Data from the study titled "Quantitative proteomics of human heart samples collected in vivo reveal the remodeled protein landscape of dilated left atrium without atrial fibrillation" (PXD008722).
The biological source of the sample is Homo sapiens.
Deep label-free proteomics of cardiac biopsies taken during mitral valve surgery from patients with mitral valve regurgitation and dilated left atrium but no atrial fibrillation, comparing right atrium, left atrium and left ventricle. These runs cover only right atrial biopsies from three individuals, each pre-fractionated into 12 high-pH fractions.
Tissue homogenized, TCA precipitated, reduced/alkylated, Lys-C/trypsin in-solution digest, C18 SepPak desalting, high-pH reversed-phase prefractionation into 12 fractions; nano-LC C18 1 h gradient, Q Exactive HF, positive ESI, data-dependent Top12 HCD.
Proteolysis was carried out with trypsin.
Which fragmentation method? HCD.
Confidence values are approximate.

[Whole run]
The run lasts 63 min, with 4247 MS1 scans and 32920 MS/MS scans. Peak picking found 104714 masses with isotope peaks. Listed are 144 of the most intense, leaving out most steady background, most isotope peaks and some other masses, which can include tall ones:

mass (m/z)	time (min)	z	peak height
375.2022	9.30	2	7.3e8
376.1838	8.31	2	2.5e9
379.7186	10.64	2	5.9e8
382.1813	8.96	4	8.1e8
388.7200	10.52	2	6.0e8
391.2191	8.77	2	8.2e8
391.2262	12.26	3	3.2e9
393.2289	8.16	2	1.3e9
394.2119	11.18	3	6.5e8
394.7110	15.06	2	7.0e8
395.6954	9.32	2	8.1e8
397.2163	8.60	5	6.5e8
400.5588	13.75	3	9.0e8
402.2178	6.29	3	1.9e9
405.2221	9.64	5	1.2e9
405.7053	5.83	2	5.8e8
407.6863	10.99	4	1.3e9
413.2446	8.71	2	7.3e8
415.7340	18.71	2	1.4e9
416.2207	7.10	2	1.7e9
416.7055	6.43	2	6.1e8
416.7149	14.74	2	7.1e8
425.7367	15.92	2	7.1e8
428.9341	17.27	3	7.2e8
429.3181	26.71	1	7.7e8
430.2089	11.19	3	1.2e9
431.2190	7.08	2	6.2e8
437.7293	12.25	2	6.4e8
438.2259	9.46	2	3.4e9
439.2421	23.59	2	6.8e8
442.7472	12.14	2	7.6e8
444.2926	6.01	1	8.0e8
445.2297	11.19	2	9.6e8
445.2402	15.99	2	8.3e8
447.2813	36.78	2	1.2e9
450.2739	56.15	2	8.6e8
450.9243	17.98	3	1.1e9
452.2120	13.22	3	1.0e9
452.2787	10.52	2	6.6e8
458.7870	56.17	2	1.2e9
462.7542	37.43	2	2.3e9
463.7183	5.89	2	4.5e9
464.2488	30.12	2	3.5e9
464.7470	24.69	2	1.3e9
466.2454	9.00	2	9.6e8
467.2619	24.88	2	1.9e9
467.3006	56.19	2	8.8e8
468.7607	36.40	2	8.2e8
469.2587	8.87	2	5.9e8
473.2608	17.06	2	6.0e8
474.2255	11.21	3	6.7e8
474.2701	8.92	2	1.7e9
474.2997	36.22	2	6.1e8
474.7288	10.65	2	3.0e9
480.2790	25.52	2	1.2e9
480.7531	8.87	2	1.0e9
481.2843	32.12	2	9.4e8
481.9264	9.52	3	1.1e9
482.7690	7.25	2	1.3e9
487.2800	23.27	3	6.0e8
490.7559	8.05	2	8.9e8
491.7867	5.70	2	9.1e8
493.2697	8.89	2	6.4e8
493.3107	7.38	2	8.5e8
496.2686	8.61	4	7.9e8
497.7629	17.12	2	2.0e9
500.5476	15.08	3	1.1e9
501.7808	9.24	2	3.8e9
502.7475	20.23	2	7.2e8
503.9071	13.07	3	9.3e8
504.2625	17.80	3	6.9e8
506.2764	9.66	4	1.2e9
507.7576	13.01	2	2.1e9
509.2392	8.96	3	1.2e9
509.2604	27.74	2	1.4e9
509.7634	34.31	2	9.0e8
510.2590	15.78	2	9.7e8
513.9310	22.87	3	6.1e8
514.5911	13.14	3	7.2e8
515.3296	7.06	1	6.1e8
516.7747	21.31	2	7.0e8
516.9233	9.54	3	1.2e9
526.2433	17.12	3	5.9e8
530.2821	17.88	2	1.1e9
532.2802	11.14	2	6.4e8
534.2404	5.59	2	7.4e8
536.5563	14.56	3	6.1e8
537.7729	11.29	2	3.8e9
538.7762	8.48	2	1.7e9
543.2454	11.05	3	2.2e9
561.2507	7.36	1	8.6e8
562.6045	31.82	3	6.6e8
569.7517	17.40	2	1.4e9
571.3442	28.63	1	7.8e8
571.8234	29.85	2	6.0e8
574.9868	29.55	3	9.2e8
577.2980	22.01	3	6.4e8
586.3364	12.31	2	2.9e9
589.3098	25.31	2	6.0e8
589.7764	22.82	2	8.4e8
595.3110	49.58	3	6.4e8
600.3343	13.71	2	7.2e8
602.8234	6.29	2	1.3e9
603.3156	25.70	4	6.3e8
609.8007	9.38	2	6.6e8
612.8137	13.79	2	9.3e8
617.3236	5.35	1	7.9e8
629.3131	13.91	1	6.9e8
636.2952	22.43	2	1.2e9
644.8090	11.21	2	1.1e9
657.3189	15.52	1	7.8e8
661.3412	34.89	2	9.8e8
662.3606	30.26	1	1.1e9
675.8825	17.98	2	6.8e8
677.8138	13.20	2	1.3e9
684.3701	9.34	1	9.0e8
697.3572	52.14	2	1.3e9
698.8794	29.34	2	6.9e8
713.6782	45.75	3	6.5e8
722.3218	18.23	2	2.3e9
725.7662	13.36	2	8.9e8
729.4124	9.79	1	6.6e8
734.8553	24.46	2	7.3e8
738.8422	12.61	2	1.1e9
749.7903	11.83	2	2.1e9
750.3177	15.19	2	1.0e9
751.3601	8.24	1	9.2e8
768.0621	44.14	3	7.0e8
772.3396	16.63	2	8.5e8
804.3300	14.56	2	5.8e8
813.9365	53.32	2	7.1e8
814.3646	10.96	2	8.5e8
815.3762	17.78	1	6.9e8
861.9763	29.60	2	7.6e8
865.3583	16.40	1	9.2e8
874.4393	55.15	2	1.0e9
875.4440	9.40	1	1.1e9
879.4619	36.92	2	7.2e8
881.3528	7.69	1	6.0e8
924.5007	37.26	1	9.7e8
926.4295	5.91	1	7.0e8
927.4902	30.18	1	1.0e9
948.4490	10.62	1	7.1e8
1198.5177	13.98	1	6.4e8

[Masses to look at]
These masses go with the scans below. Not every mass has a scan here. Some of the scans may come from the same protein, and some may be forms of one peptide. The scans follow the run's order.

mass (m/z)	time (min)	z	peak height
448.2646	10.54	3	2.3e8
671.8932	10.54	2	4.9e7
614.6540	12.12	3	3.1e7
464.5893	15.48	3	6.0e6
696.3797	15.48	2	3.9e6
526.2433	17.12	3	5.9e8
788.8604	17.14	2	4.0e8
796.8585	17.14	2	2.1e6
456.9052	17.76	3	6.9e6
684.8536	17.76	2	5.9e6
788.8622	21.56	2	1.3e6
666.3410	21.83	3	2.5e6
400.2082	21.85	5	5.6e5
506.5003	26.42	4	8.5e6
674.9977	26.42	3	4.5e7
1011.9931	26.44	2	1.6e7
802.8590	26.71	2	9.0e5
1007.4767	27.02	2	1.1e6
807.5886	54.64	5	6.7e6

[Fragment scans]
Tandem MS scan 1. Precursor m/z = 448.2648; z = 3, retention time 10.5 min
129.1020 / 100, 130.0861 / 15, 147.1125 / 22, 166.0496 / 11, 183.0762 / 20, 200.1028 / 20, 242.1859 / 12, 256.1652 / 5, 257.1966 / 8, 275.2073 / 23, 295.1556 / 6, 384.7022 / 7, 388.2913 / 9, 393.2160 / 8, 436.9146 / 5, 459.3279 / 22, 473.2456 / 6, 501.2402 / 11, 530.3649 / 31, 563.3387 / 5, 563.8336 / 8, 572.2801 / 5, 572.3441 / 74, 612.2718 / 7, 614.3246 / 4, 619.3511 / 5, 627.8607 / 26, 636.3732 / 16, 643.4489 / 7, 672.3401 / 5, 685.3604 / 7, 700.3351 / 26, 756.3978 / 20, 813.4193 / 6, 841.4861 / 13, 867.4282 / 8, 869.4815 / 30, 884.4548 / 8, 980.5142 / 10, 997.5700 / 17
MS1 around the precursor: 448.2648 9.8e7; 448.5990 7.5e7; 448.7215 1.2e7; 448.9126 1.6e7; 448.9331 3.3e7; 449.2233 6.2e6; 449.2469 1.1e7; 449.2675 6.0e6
Identified fragments: 147.1125 [y1], 275.2073 [y2], 388.2913 [y3], 459.3279 [y4], 530.3649 [y5], 643.4489 [y6], 572.3441 [y10^2], 636.3732 [y11^2], 200.1028 [b2], 572.2801 [b5], 700.3351 [b6], 813.4193 [b7], 884.4548 [b8], 129.1020 [y1-H2O], 130.0861 [y1-NH3], 257.1966 [y2-H2O], 563.3387 [y10-H2O^2], 563.8336 [y10-NH3^2], 627.8607 [y11-NH3^2], 183.0762 [b2-NH3], 867.4282 [b8-NH3], 672.3401 [a6], 242.1859 [int(LK)], 256.1652 [int(LAA)], 501.2402 [int(QSRE)]
Match: AQSREQLAALKK
ID confidence: 99%
Alternatives: none found

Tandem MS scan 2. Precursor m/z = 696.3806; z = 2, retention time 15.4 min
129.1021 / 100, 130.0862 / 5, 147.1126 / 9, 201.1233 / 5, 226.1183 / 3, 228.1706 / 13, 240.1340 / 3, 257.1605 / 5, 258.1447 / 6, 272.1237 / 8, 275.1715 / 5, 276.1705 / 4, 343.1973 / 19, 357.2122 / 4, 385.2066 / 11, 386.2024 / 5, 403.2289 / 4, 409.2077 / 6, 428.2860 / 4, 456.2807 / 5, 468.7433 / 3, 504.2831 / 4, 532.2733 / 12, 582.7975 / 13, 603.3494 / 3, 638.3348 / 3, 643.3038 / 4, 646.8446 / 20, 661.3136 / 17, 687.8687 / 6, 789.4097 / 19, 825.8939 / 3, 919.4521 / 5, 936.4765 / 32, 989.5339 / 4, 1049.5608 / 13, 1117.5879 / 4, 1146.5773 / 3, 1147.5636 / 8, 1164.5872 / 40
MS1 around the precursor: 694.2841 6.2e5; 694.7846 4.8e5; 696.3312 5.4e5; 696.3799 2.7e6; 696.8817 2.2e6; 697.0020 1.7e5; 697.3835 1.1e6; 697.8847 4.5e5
Identified fragments: 147.1126 [y1], 275.1715 [y2], 403.2289 [y3], 532.2733 [y4], 661.3136 [y5], 789.4097 [y6], 936.4765 [y7], 468.7433 [y7^2], 1049.5608 [y8], 1164.5872 [y9], 582.7975 [y9^2], 646.8446 [y10^2], 228.1706 [b2], 343.1973 [b3], 456.2807 [b4], 603.3494 [b5], 989.5339 [b8], 1117.5879 [b9], 129.1021 [y1-H2O], 130.0862 [y1-NH3], 257.1605 [y2-H2O], 258.1447 [y2-NH3], 386.2024 [y3-NH3], 643.3038 [y5-H2O], 919.4521 [y7-NH3], 1146.5773 [y9-H2O], 1147.5636 [y9-NH3], 638.3348 [y10-NH3^2], 428.2860 [a4], 687.8687 [p-NH3^2], 276.1705 [int(FK)], 357.2122 [int(KDI)], 504.2831 [int(KDIF)]
Match: VKDIFKEEQQK
ID confidence: 99%
Alternatives: none found

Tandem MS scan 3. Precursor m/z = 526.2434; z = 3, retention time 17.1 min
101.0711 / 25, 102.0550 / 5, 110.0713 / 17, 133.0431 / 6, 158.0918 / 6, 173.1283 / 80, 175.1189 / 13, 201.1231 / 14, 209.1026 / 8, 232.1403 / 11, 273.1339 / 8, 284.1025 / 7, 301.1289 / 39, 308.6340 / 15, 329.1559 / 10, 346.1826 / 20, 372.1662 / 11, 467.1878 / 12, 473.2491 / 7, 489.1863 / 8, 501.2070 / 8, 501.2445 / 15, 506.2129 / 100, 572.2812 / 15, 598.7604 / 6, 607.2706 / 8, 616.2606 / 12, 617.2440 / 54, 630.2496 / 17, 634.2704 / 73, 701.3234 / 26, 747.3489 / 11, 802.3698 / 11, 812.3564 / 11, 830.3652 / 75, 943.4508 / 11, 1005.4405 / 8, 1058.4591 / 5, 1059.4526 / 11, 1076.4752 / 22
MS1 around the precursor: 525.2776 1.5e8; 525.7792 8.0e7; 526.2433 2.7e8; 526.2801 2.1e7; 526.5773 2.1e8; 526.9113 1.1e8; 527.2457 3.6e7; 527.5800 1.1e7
Identified fragments: 175.1189 [y1], 232.1403 [y2], 346.1826 [y3], 506.2129 [y4], 634.2704 [y5], 747.3489 [y6], 1005.4405 [y8], 1076.4752 [y9], 607.2706 [y10^2], 201.1231 [b2], 501.2445 [b4], 572.2812 [b5], 701.3234 [b6], 830.3652 [b7], 943.4508 [b8], 158.0918 [y1-NH3], 329.1559 [y3-NH3], 489.1863 [y4-NH3], 617.2440 [y5-NH3], 1058.4591 [y9-H2O], 1059.4526 [y9-NH3], 598.7604 [y10-NH3^2], 812.3564 [b7-H2O], 173.1283 [a2], 473.2491 [a4], 802.3698 [a7], 209.1026 [int(HA)], 273.1339 [int(YH-CO)], 301.1289 [int(YH)], 372.1662 [int(YHA)], 467.1878 [int(HAEE)], 501.2070 [int(YHAE)], 101.0711 [Imm-Q], 102.0550 [Imm-E], 110.0713 [Imm-H], 133.0431 [Imm-C(cam)]
Match: TVYHAEEIQC(+57.02)NGR
ID confidence: 99%
Alternatives: none found

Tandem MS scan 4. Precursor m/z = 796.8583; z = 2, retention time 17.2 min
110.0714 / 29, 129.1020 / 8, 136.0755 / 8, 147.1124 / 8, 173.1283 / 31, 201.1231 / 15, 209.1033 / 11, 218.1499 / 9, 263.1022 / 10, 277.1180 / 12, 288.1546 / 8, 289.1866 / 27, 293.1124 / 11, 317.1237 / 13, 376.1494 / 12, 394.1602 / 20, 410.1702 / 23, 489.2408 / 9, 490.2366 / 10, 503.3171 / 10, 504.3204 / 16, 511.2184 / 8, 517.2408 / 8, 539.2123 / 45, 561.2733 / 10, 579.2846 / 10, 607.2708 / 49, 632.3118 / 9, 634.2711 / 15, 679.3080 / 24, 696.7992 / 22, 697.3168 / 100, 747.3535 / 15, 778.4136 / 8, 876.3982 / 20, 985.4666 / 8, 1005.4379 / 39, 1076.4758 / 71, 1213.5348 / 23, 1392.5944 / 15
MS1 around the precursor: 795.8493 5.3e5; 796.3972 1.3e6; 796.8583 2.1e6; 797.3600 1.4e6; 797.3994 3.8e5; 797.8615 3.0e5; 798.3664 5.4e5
Identified fragments: nothing assigned
Match: no peptide assigned

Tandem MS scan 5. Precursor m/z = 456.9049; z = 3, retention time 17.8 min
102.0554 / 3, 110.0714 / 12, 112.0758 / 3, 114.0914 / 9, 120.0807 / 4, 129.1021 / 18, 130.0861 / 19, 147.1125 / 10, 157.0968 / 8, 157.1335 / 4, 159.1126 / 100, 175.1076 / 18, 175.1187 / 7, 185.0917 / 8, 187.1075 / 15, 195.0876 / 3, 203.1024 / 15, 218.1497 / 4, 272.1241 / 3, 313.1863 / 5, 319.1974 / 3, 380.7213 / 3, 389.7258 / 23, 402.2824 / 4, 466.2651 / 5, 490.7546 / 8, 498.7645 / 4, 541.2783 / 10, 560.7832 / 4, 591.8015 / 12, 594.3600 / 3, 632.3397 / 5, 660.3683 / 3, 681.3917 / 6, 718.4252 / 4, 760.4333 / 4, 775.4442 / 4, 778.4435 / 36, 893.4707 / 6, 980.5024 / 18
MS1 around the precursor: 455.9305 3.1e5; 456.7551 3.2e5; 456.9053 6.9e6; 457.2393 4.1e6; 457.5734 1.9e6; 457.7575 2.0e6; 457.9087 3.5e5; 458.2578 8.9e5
Identified fragments: 147.1125 [y1], 218.1497 [y2], 319.1974 [y3], 466.2651 [y4], 594.3600 [y5], 681.3917 [y6], 778.4435 [y7], 389.7258 [y7^2], 893.4707 [y8], 980.5024 [y9], 490.7546 [y9^2], 541.2783 [y10^2], 591.8015 [y11^2], 187.1075 [b2], 129.1021 [y1-H2O], 130.0861 [y1-NH3], 760.4333 [y7-H2O], 380.7213 [y7-H2O^2], 159.1126 [a2], 157.0968 [int(PS-CO)], 175.1076 [int(TT-CO)], 185.0917 [int(PS)], 203.1024 [int(TT)], 313.1863 [int(PSK)], 632.3397 [int(PSKFTA)], 120.0807 [Imm-F]
Match: SVTTSN(+0.98)PSKFTAK
ID confidence: 99%
Alternatives: none found

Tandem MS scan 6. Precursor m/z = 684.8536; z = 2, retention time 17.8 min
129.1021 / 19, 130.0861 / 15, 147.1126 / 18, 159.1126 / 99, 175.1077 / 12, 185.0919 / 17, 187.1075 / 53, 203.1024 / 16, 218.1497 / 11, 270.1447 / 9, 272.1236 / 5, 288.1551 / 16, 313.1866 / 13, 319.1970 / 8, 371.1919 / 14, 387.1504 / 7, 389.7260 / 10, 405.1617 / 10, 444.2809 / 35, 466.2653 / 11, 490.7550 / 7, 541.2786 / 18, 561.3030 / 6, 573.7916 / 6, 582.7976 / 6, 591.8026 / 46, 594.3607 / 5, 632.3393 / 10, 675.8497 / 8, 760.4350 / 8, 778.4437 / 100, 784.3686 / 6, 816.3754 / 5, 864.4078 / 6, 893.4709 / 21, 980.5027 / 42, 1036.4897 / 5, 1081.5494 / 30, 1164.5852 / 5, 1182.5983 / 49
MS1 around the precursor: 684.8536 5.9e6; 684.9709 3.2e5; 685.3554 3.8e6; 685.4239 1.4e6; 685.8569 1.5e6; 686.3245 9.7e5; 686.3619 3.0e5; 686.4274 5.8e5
The same neutral mass as scan 5, in a different charge state and at about the same time. Recurring here: that scan's y5, y7, y7^2, y8, y9, y9^2, y10^2 and y11^2.
Identified fragments: 147.1126 [y1], 218.1497 [y2], 319.1970 [y3], 466.2653 [y4], 594.3607 [y5], 778.4437 [y7], 389.7260 [y7^2], 893.4709 [y8], 980.5027 [y9], 490.7550 [y9^2], 1081.5494 [y10], 541.2786 [y10^2], 1182.5983 [y11], 591.8026 [y11^2], 187.1075 [b2], 288.1551 [b3], 129.1021 [y1-H2O], 130.0861 [y1-NH3], 760.4350 [y7-H2O], 1164.5852 [y11-H2O], 582.7976 [y11-H2O^2], 270.1447 [b3-H2O], 371.1919 [b4-H2O], 159.1126 [a2], 675.8497 [p-H2O^2], 175.1077 [int(TT-CO)], 185.0919 [int(PS)], 203.1024 [int(TT)], 313.1866 [int(PSK)], 387.1504 [int(SN(+0.98)PS)], 405.1617 [int(TTSN(+0.98))], 561.3030 [int(PSKFT)], 632.3393 [int(PSKFTA)]
Match: SVTTSN(+0.98)PSKFTAK
ID confidence: 99%
Alternatives: none found

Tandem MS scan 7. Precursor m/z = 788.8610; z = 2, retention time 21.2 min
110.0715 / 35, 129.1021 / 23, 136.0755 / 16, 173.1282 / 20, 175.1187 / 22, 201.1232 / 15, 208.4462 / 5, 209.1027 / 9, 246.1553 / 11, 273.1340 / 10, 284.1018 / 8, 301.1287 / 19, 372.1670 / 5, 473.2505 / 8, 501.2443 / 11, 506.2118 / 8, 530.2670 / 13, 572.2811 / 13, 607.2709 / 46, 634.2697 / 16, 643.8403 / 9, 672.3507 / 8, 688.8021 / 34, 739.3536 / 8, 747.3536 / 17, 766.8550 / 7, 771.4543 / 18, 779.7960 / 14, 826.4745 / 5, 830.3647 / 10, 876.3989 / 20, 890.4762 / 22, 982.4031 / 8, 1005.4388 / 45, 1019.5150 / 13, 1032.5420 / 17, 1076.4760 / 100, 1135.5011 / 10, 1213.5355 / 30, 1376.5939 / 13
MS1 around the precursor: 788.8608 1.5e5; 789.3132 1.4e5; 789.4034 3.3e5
Same neutral mass as scan 3, at another charge, but 4 min later. Recurring here: that scan's b7, y1, y4, y5, y6, y8, y9 and y10^2.
Identified fragments: 175.1187 [y1], 506.2118 [y4], 634.2697 [y5], 747.3536 [y6], 876.3989 [y7], 1005.4388 [y8], 1076.4760 [y9], 1213.5355 [y10], 607.2709 [y10^2], 1376.5939 [y11], 688.8021 [y11^2], 201.1232 [b2], 501.2443 [b4], 572.2811 [b5], 830.3647 [b7], 173.1282 [a2], 473.2505 [a4], 209.1027 [int(HA)], 273.1340 [int(YH-CO)], 301.1287 [int(YH)], 372.1670 [int(YHA)], 110.0715 [Imm-H], 136.0755 [Imm-Y]
Match: TVYHAEEIQC(+57.02)NGR
ID confidence: 99%
Alternatives: none found

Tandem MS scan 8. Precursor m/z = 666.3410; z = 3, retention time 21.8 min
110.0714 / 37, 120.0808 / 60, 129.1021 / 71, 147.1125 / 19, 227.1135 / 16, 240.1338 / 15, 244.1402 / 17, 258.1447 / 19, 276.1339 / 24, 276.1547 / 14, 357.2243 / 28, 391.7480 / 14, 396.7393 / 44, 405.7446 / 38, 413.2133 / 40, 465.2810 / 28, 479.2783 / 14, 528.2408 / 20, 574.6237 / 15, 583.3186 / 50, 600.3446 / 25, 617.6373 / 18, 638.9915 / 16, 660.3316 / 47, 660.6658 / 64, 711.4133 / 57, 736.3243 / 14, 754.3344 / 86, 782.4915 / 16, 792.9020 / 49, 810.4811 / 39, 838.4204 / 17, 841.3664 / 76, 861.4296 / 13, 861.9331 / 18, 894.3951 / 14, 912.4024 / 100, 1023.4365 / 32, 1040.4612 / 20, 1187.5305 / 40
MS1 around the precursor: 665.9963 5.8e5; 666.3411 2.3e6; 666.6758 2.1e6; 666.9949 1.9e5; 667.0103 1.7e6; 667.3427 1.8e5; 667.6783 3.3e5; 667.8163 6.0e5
Identified fragments: 147.1125 [y1], 276.1547 [y2], 413.2133 [y3], 528.2408 [y4], 754.3344 [y6], 841.3664 [y7], 912.4024 [y8], 1040.4612 [y9], 1187.5305 [y10], 244.1402 [b2], 357.2243 [b3], 583.3186 [b5], 711.4133 [b6], 810.4811 [b7], 405.7446 [b7^2], 479.2783 [b8^2], 792.9020 [b14^2], 861.4296 [b15^2], 129.1021 [y1-H2O], 258.1447 [y2-H2O], 736.3243 [y6-H2O], 894.3951 [y8-H2O], 1023.4365 [y9-NH3], 227.1135 [b2-NH3], 396.7393 [b7-H2O^2], 782.4915 [a7], 660.3316 [p-H2O^3], 660.6658 [p-NH3^3], 276.1339 [int(FQ)], 110.0714 [Imm-H], 120.0808 [Imm-F], 861.9331 [b15^2 13C]
Match: SRIPEKVFQASPEDHEK
ID confidence: 99%
Alternatives: none found

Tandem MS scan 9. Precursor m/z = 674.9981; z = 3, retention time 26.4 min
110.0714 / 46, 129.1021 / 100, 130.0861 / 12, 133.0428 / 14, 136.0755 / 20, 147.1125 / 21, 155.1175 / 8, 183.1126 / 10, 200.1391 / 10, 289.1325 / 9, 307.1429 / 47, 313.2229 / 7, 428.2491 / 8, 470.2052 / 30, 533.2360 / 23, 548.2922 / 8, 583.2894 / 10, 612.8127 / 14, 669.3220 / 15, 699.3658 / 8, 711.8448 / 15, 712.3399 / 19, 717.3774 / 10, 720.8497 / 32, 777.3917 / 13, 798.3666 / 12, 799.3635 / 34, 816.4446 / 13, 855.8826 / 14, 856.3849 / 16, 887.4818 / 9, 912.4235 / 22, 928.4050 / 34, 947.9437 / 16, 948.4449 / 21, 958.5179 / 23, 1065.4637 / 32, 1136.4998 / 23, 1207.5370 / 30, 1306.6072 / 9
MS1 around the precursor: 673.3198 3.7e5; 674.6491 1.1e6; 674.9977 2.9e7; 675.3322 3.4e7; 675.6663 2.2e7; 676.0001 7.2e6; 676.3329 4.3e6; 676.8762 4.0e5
Identified fragments: 147.1125 [y1], 307.1429 [y2], 470.2052 [y3], 583.2894 [y4], 799.3635 [y6], 928.4050 [y7], 1065.4637 [y8], 533.2360 [y8^2], 1136.4998 [y9], 1207.5370 [y10], 1306.6072 [y11], 798.3666 [y14^2], 855.8826 [y15^2], 912.4235 [y16^2], 947.9437 [y17^2], 200.1391 [b2], 313.2229 [b3], 428.2491 [b4], 717.3774 [b7], 816.4446 [b8], 887.4818 [b9], 958.5179 [b10], 548.2922 [b11^2], 612.8127 [b12^2], 720.8497 [b14^2], 777.3917 [b15^2], 129.1021 [y1-H2O], 130.0861 [y1-NH3], 289.1325 [y2-H2O], 183.1126 [b2-NH3], 699.3658 [b7-H2O], 711.8448 [b14-H2O^2], 669.3220 [p-NH3^3], 110.0714 [Imm-H], 133.0428 [Imm-C(cam)], 136.0755 [Imm-Y], 712.3399 [b14-H2O^2 13C], 856.3849 [y15^2 13C], 948.4449 [y17^2 13C]
Match: KALDSTTVAAHESEIYC(+57.02)K
ID confidence: 99%
Alternatives: none found

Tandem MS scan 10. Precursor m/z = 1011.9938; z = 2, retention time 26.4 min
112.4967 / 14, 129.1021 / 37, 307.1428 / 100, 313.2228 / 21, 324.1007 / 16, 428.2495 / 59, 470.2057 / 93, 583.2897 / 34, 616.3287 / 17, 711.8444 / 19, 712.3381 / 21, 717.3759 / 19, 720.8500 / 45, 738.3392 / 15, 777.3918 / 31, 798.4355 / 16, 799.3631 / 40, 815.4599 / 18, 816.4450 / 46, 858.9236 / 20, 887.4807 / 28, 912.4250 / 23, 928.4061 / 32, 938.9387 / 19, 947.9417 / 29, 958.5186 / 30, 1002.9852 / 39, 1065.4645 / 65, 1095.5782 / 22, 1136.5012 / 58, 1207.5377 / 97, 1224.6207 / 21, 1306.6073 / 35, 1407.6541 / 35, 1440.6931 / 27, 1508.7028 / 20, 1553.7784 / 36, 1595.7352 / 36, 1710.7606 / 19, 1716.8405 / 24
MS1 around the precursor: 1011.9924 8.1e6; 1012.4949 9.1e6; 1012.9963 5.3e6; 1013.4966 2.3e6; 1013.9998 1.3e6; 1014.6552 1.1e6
Same neutral mass as scan 9, at another charge and at about the same time. The peaks in common include that scan's y6, y7, y8, y9, y10, y11, y16^2 and y17^2.
Identified fragments: 307.1428 [y2], 470.2057 [y3], 583.2897 [y4], 712.3381 [y5], 799.3631 [y6], 928.4061 [y7], 1065.4645 [y8], 1136.5012 [y9], 1207.5377 [y10], 1306.6073 [y11], 1407.6541 [y12], 1508.7028 [y13], 1595.7352 [y14], 1710.7606 [y15], 912.4250 [y16^2], 947.9417 [y17^2], 313.2228 [b3], 428.2495 [b4], 616.3287 [b6], 717.3759 [b7], 816.4450 [b8], 887.4807 [b9], 958.5186 [b10], 1095.5782 [b11], 1224.6207 [b12], 1440.6931 [b14], 720.8500 [b14^2], 1553.7784 [b15], 777.3918 [b15^2], 1716.8405 [b16], 858.9236 [b16^2], 938.9387 [b17^2], 129.1021 [y1-H2O], 798.4355 [b8-H2O], 711.8444 [b14-H2O^2], 1002.9852 [p-H2O^2], 324.1007 [int(YC(+57.02))]
Match: KALDSTTVAAHESEIYC(+57.02)K
ID confidence: 99%
Alternatives: none found

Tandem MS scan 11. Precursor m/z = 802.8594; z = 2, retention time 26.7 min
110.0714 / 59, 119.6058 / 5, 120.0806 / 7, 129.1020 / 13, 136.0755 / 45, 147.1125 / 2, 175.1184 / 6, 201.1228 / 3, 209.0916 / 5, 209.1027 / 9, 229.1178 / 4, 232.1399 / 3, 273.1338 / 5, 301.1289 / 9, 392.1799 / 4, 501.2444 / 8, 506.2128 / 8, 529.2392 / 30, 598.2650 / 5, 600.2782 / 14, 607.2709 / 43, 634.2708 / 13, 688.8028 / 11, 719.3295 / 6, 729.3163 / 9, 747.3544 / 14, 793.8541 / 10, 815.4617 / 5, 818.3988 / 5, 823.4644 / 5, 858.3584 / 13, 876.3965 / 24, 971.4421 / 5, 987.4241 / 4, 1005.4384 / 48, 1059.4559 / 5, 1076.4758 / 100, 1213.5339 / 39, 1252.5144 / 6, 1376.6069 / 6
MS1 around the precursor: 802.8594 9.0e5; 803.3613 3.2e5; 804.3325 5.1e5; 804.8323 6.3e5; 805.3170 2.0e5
Compared with scan 3, this peptide measures about 28.00 Da heavier. The peaks in common include scan 3's y1, y2, y4, y5, y6, y8, y9 and y10^2. Shifted by that mass: scan 3's b2 to 229.1178, b4 to 529.2392, b5 to 600.2782, b6 to 729.3163, b7 to 858.3584.
Identified fragments: 175.1184 [y1], 232.1399 [y2], 506.2128 [y4], 634.2708 [y5], 747.3544 [y6], 876.3965 [y7], 1005.4384 [y8], 1076.4758 [y9], 1213.5339 [y10], 607.2709 [y10^2], 1376.6069 [y11], 688.8028 [y11^2], 229.1178 [b2], 392.1799 [b3], 529.2392 [b4], 600.2782 [b5], 729.3163 [b6], 858.3584 [b7], 971.4421 [b8], 987.4241 [y8-H2O], 1059.4559 [y9-NH3], 598.2650 [y10-H2O^2], 201.1228 [a2], 501.2444 [a4], 793.8541 [p-H2O^2], 209.1027 [int(HA)], 273.1338 [int(YH-CO)], 301.1289 [int(YH)], 110.0714 [Imm-H], 136.0755 [Imm-Y]
Match: (+27.99)-TVYHAEEIQC(+57.02)NGR
ID confidence: 75%
Alternatives: T(+27.99)VYHAEEIQC(+57.02)NGR, 10%
The peaks do not settle the modification site.

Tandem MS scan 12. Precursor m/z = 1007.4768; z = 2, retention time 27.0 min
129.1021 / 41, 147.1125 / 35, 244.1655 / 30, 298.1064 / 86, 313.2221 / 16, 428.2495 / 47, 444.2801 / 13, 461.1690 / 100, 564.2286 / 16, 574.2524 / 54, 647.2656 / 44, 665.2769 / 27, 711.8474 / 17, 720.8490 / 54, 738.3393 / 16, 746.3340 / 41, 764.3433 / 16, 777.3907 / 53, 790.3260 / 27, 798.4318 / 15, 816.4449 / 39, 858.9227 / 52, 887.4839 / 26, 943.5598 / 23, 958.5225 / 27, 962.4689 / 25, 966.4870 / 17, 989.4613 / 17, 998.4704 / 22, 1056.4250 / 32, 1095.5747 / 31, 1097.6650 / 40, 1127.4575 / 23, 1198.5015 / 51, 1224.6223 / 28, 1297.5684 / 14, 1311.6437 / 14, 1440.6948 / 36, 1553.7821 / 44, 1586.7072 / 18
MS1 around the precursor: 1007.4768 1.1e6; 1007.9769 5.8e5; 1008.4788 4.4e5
Compared with scan 9, this peptide measures about 9.03 Da lighter. The peaks in common include scan 9's b3, b4, b8, b9, b10, b14^2, b15^2 and y1. Shifted by that mass: that scan's y2 to 298.1064, y3 to 461.1690, y4 to 574.2524, y6 to 790.3260, y8 to 1056.4250.
Identified fragments: 147.1125 [y1], 298.1064 [y2], 461.1690 [y3], 574.2524 [y4], 790.3260 [y6], 1056.4250 [y8], 1127.4575 [y9], 1198.5015 [y10], 1297.5684 [y11], 1586.7072 [y14], 313.2221 [b3], 428.2495 [b4], 816.4449 [b8], 887.4839 [b9], 958.5225 [b10], 1095.5747 [b11], 1224.6223 [b12], 1311.6437 [b13], 1440.6948 [b14], 720.8490 [b14^2], 1553.7821 [b15], 777.3907 [b15^2], 858.9227 [b16^2], 129.1021 [y1-H2O], 798.4318 [b8-H2O], 711.8474 [b14-H2O^2], 998.4704 [p-H2O^2]
Match: KALDSTTVAAHESEIYC(+47.98)K
ID confidence: 90%
Alternatives: none found

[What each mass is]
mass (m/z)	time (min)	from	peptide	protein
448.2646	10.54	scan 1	AQSREQLAALKK	ATP5IF1
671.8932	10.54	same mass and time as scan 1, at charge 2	AQSREQLAALKK	ATP5IF1
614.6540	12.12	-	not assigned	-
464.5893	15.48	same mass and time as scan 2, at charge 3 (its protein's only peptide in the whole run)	VKDIFKEEQQK	GPAT3 (rests on one peptide)
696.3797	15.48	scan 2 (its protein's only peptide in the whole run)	VKDIFKEEQQK	GPAT3 (rests on one peptide)
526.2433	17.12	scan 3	TVYHAEEIQC(+57.02)NGR	CSRP3
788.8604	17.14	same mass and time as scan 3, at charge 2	TVYHAEEIQC(+57.02)NGR	CSRP3
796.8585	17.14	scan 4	not assigned	-
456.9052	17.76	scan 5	SVTTSN(+0.98)PSKFTAK	CSRP3
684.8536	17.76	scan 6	SVTTSN(+0.98)PSKFTAK	CSRP3
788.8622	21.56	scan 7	TVYHAEEIQC(+57.02)NGR	CSRP3
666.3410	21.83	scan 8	SRIPEKVFQASPEDHEK	MRPL30
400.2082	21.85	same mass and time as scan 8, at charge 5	SRIPEKVFQASPEDHEK	MRPL30
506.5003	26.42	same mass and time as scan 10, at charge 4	KALDSTTVAAHESEIYC(+57.02)K	CSRP3
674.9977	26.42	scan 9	KALDSTTVAAHESEIYC(+57.02)K	CSRP3
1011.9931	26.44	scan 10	KALDSTTVAAHESEIYC(+57.02)K	CSRP3
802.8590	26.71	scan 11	(+27.99)-TVYHAEEIQC(+57.02)NGR (site uncertain)	CSRP3
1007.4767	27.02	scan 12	KALDSTTVAAHESEIYC(+47.98)K	CSRP3
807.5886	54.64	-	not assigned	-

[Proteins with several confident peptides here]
- Scans 3, 5, 6, 7, 9, 10, 11 and 12: 3 peptides of Cysteine and glycine-rich protein 3 (CSRP3, P50461). These scans cover residues 16-28, 42-59 and 101-113 of its 194 residues.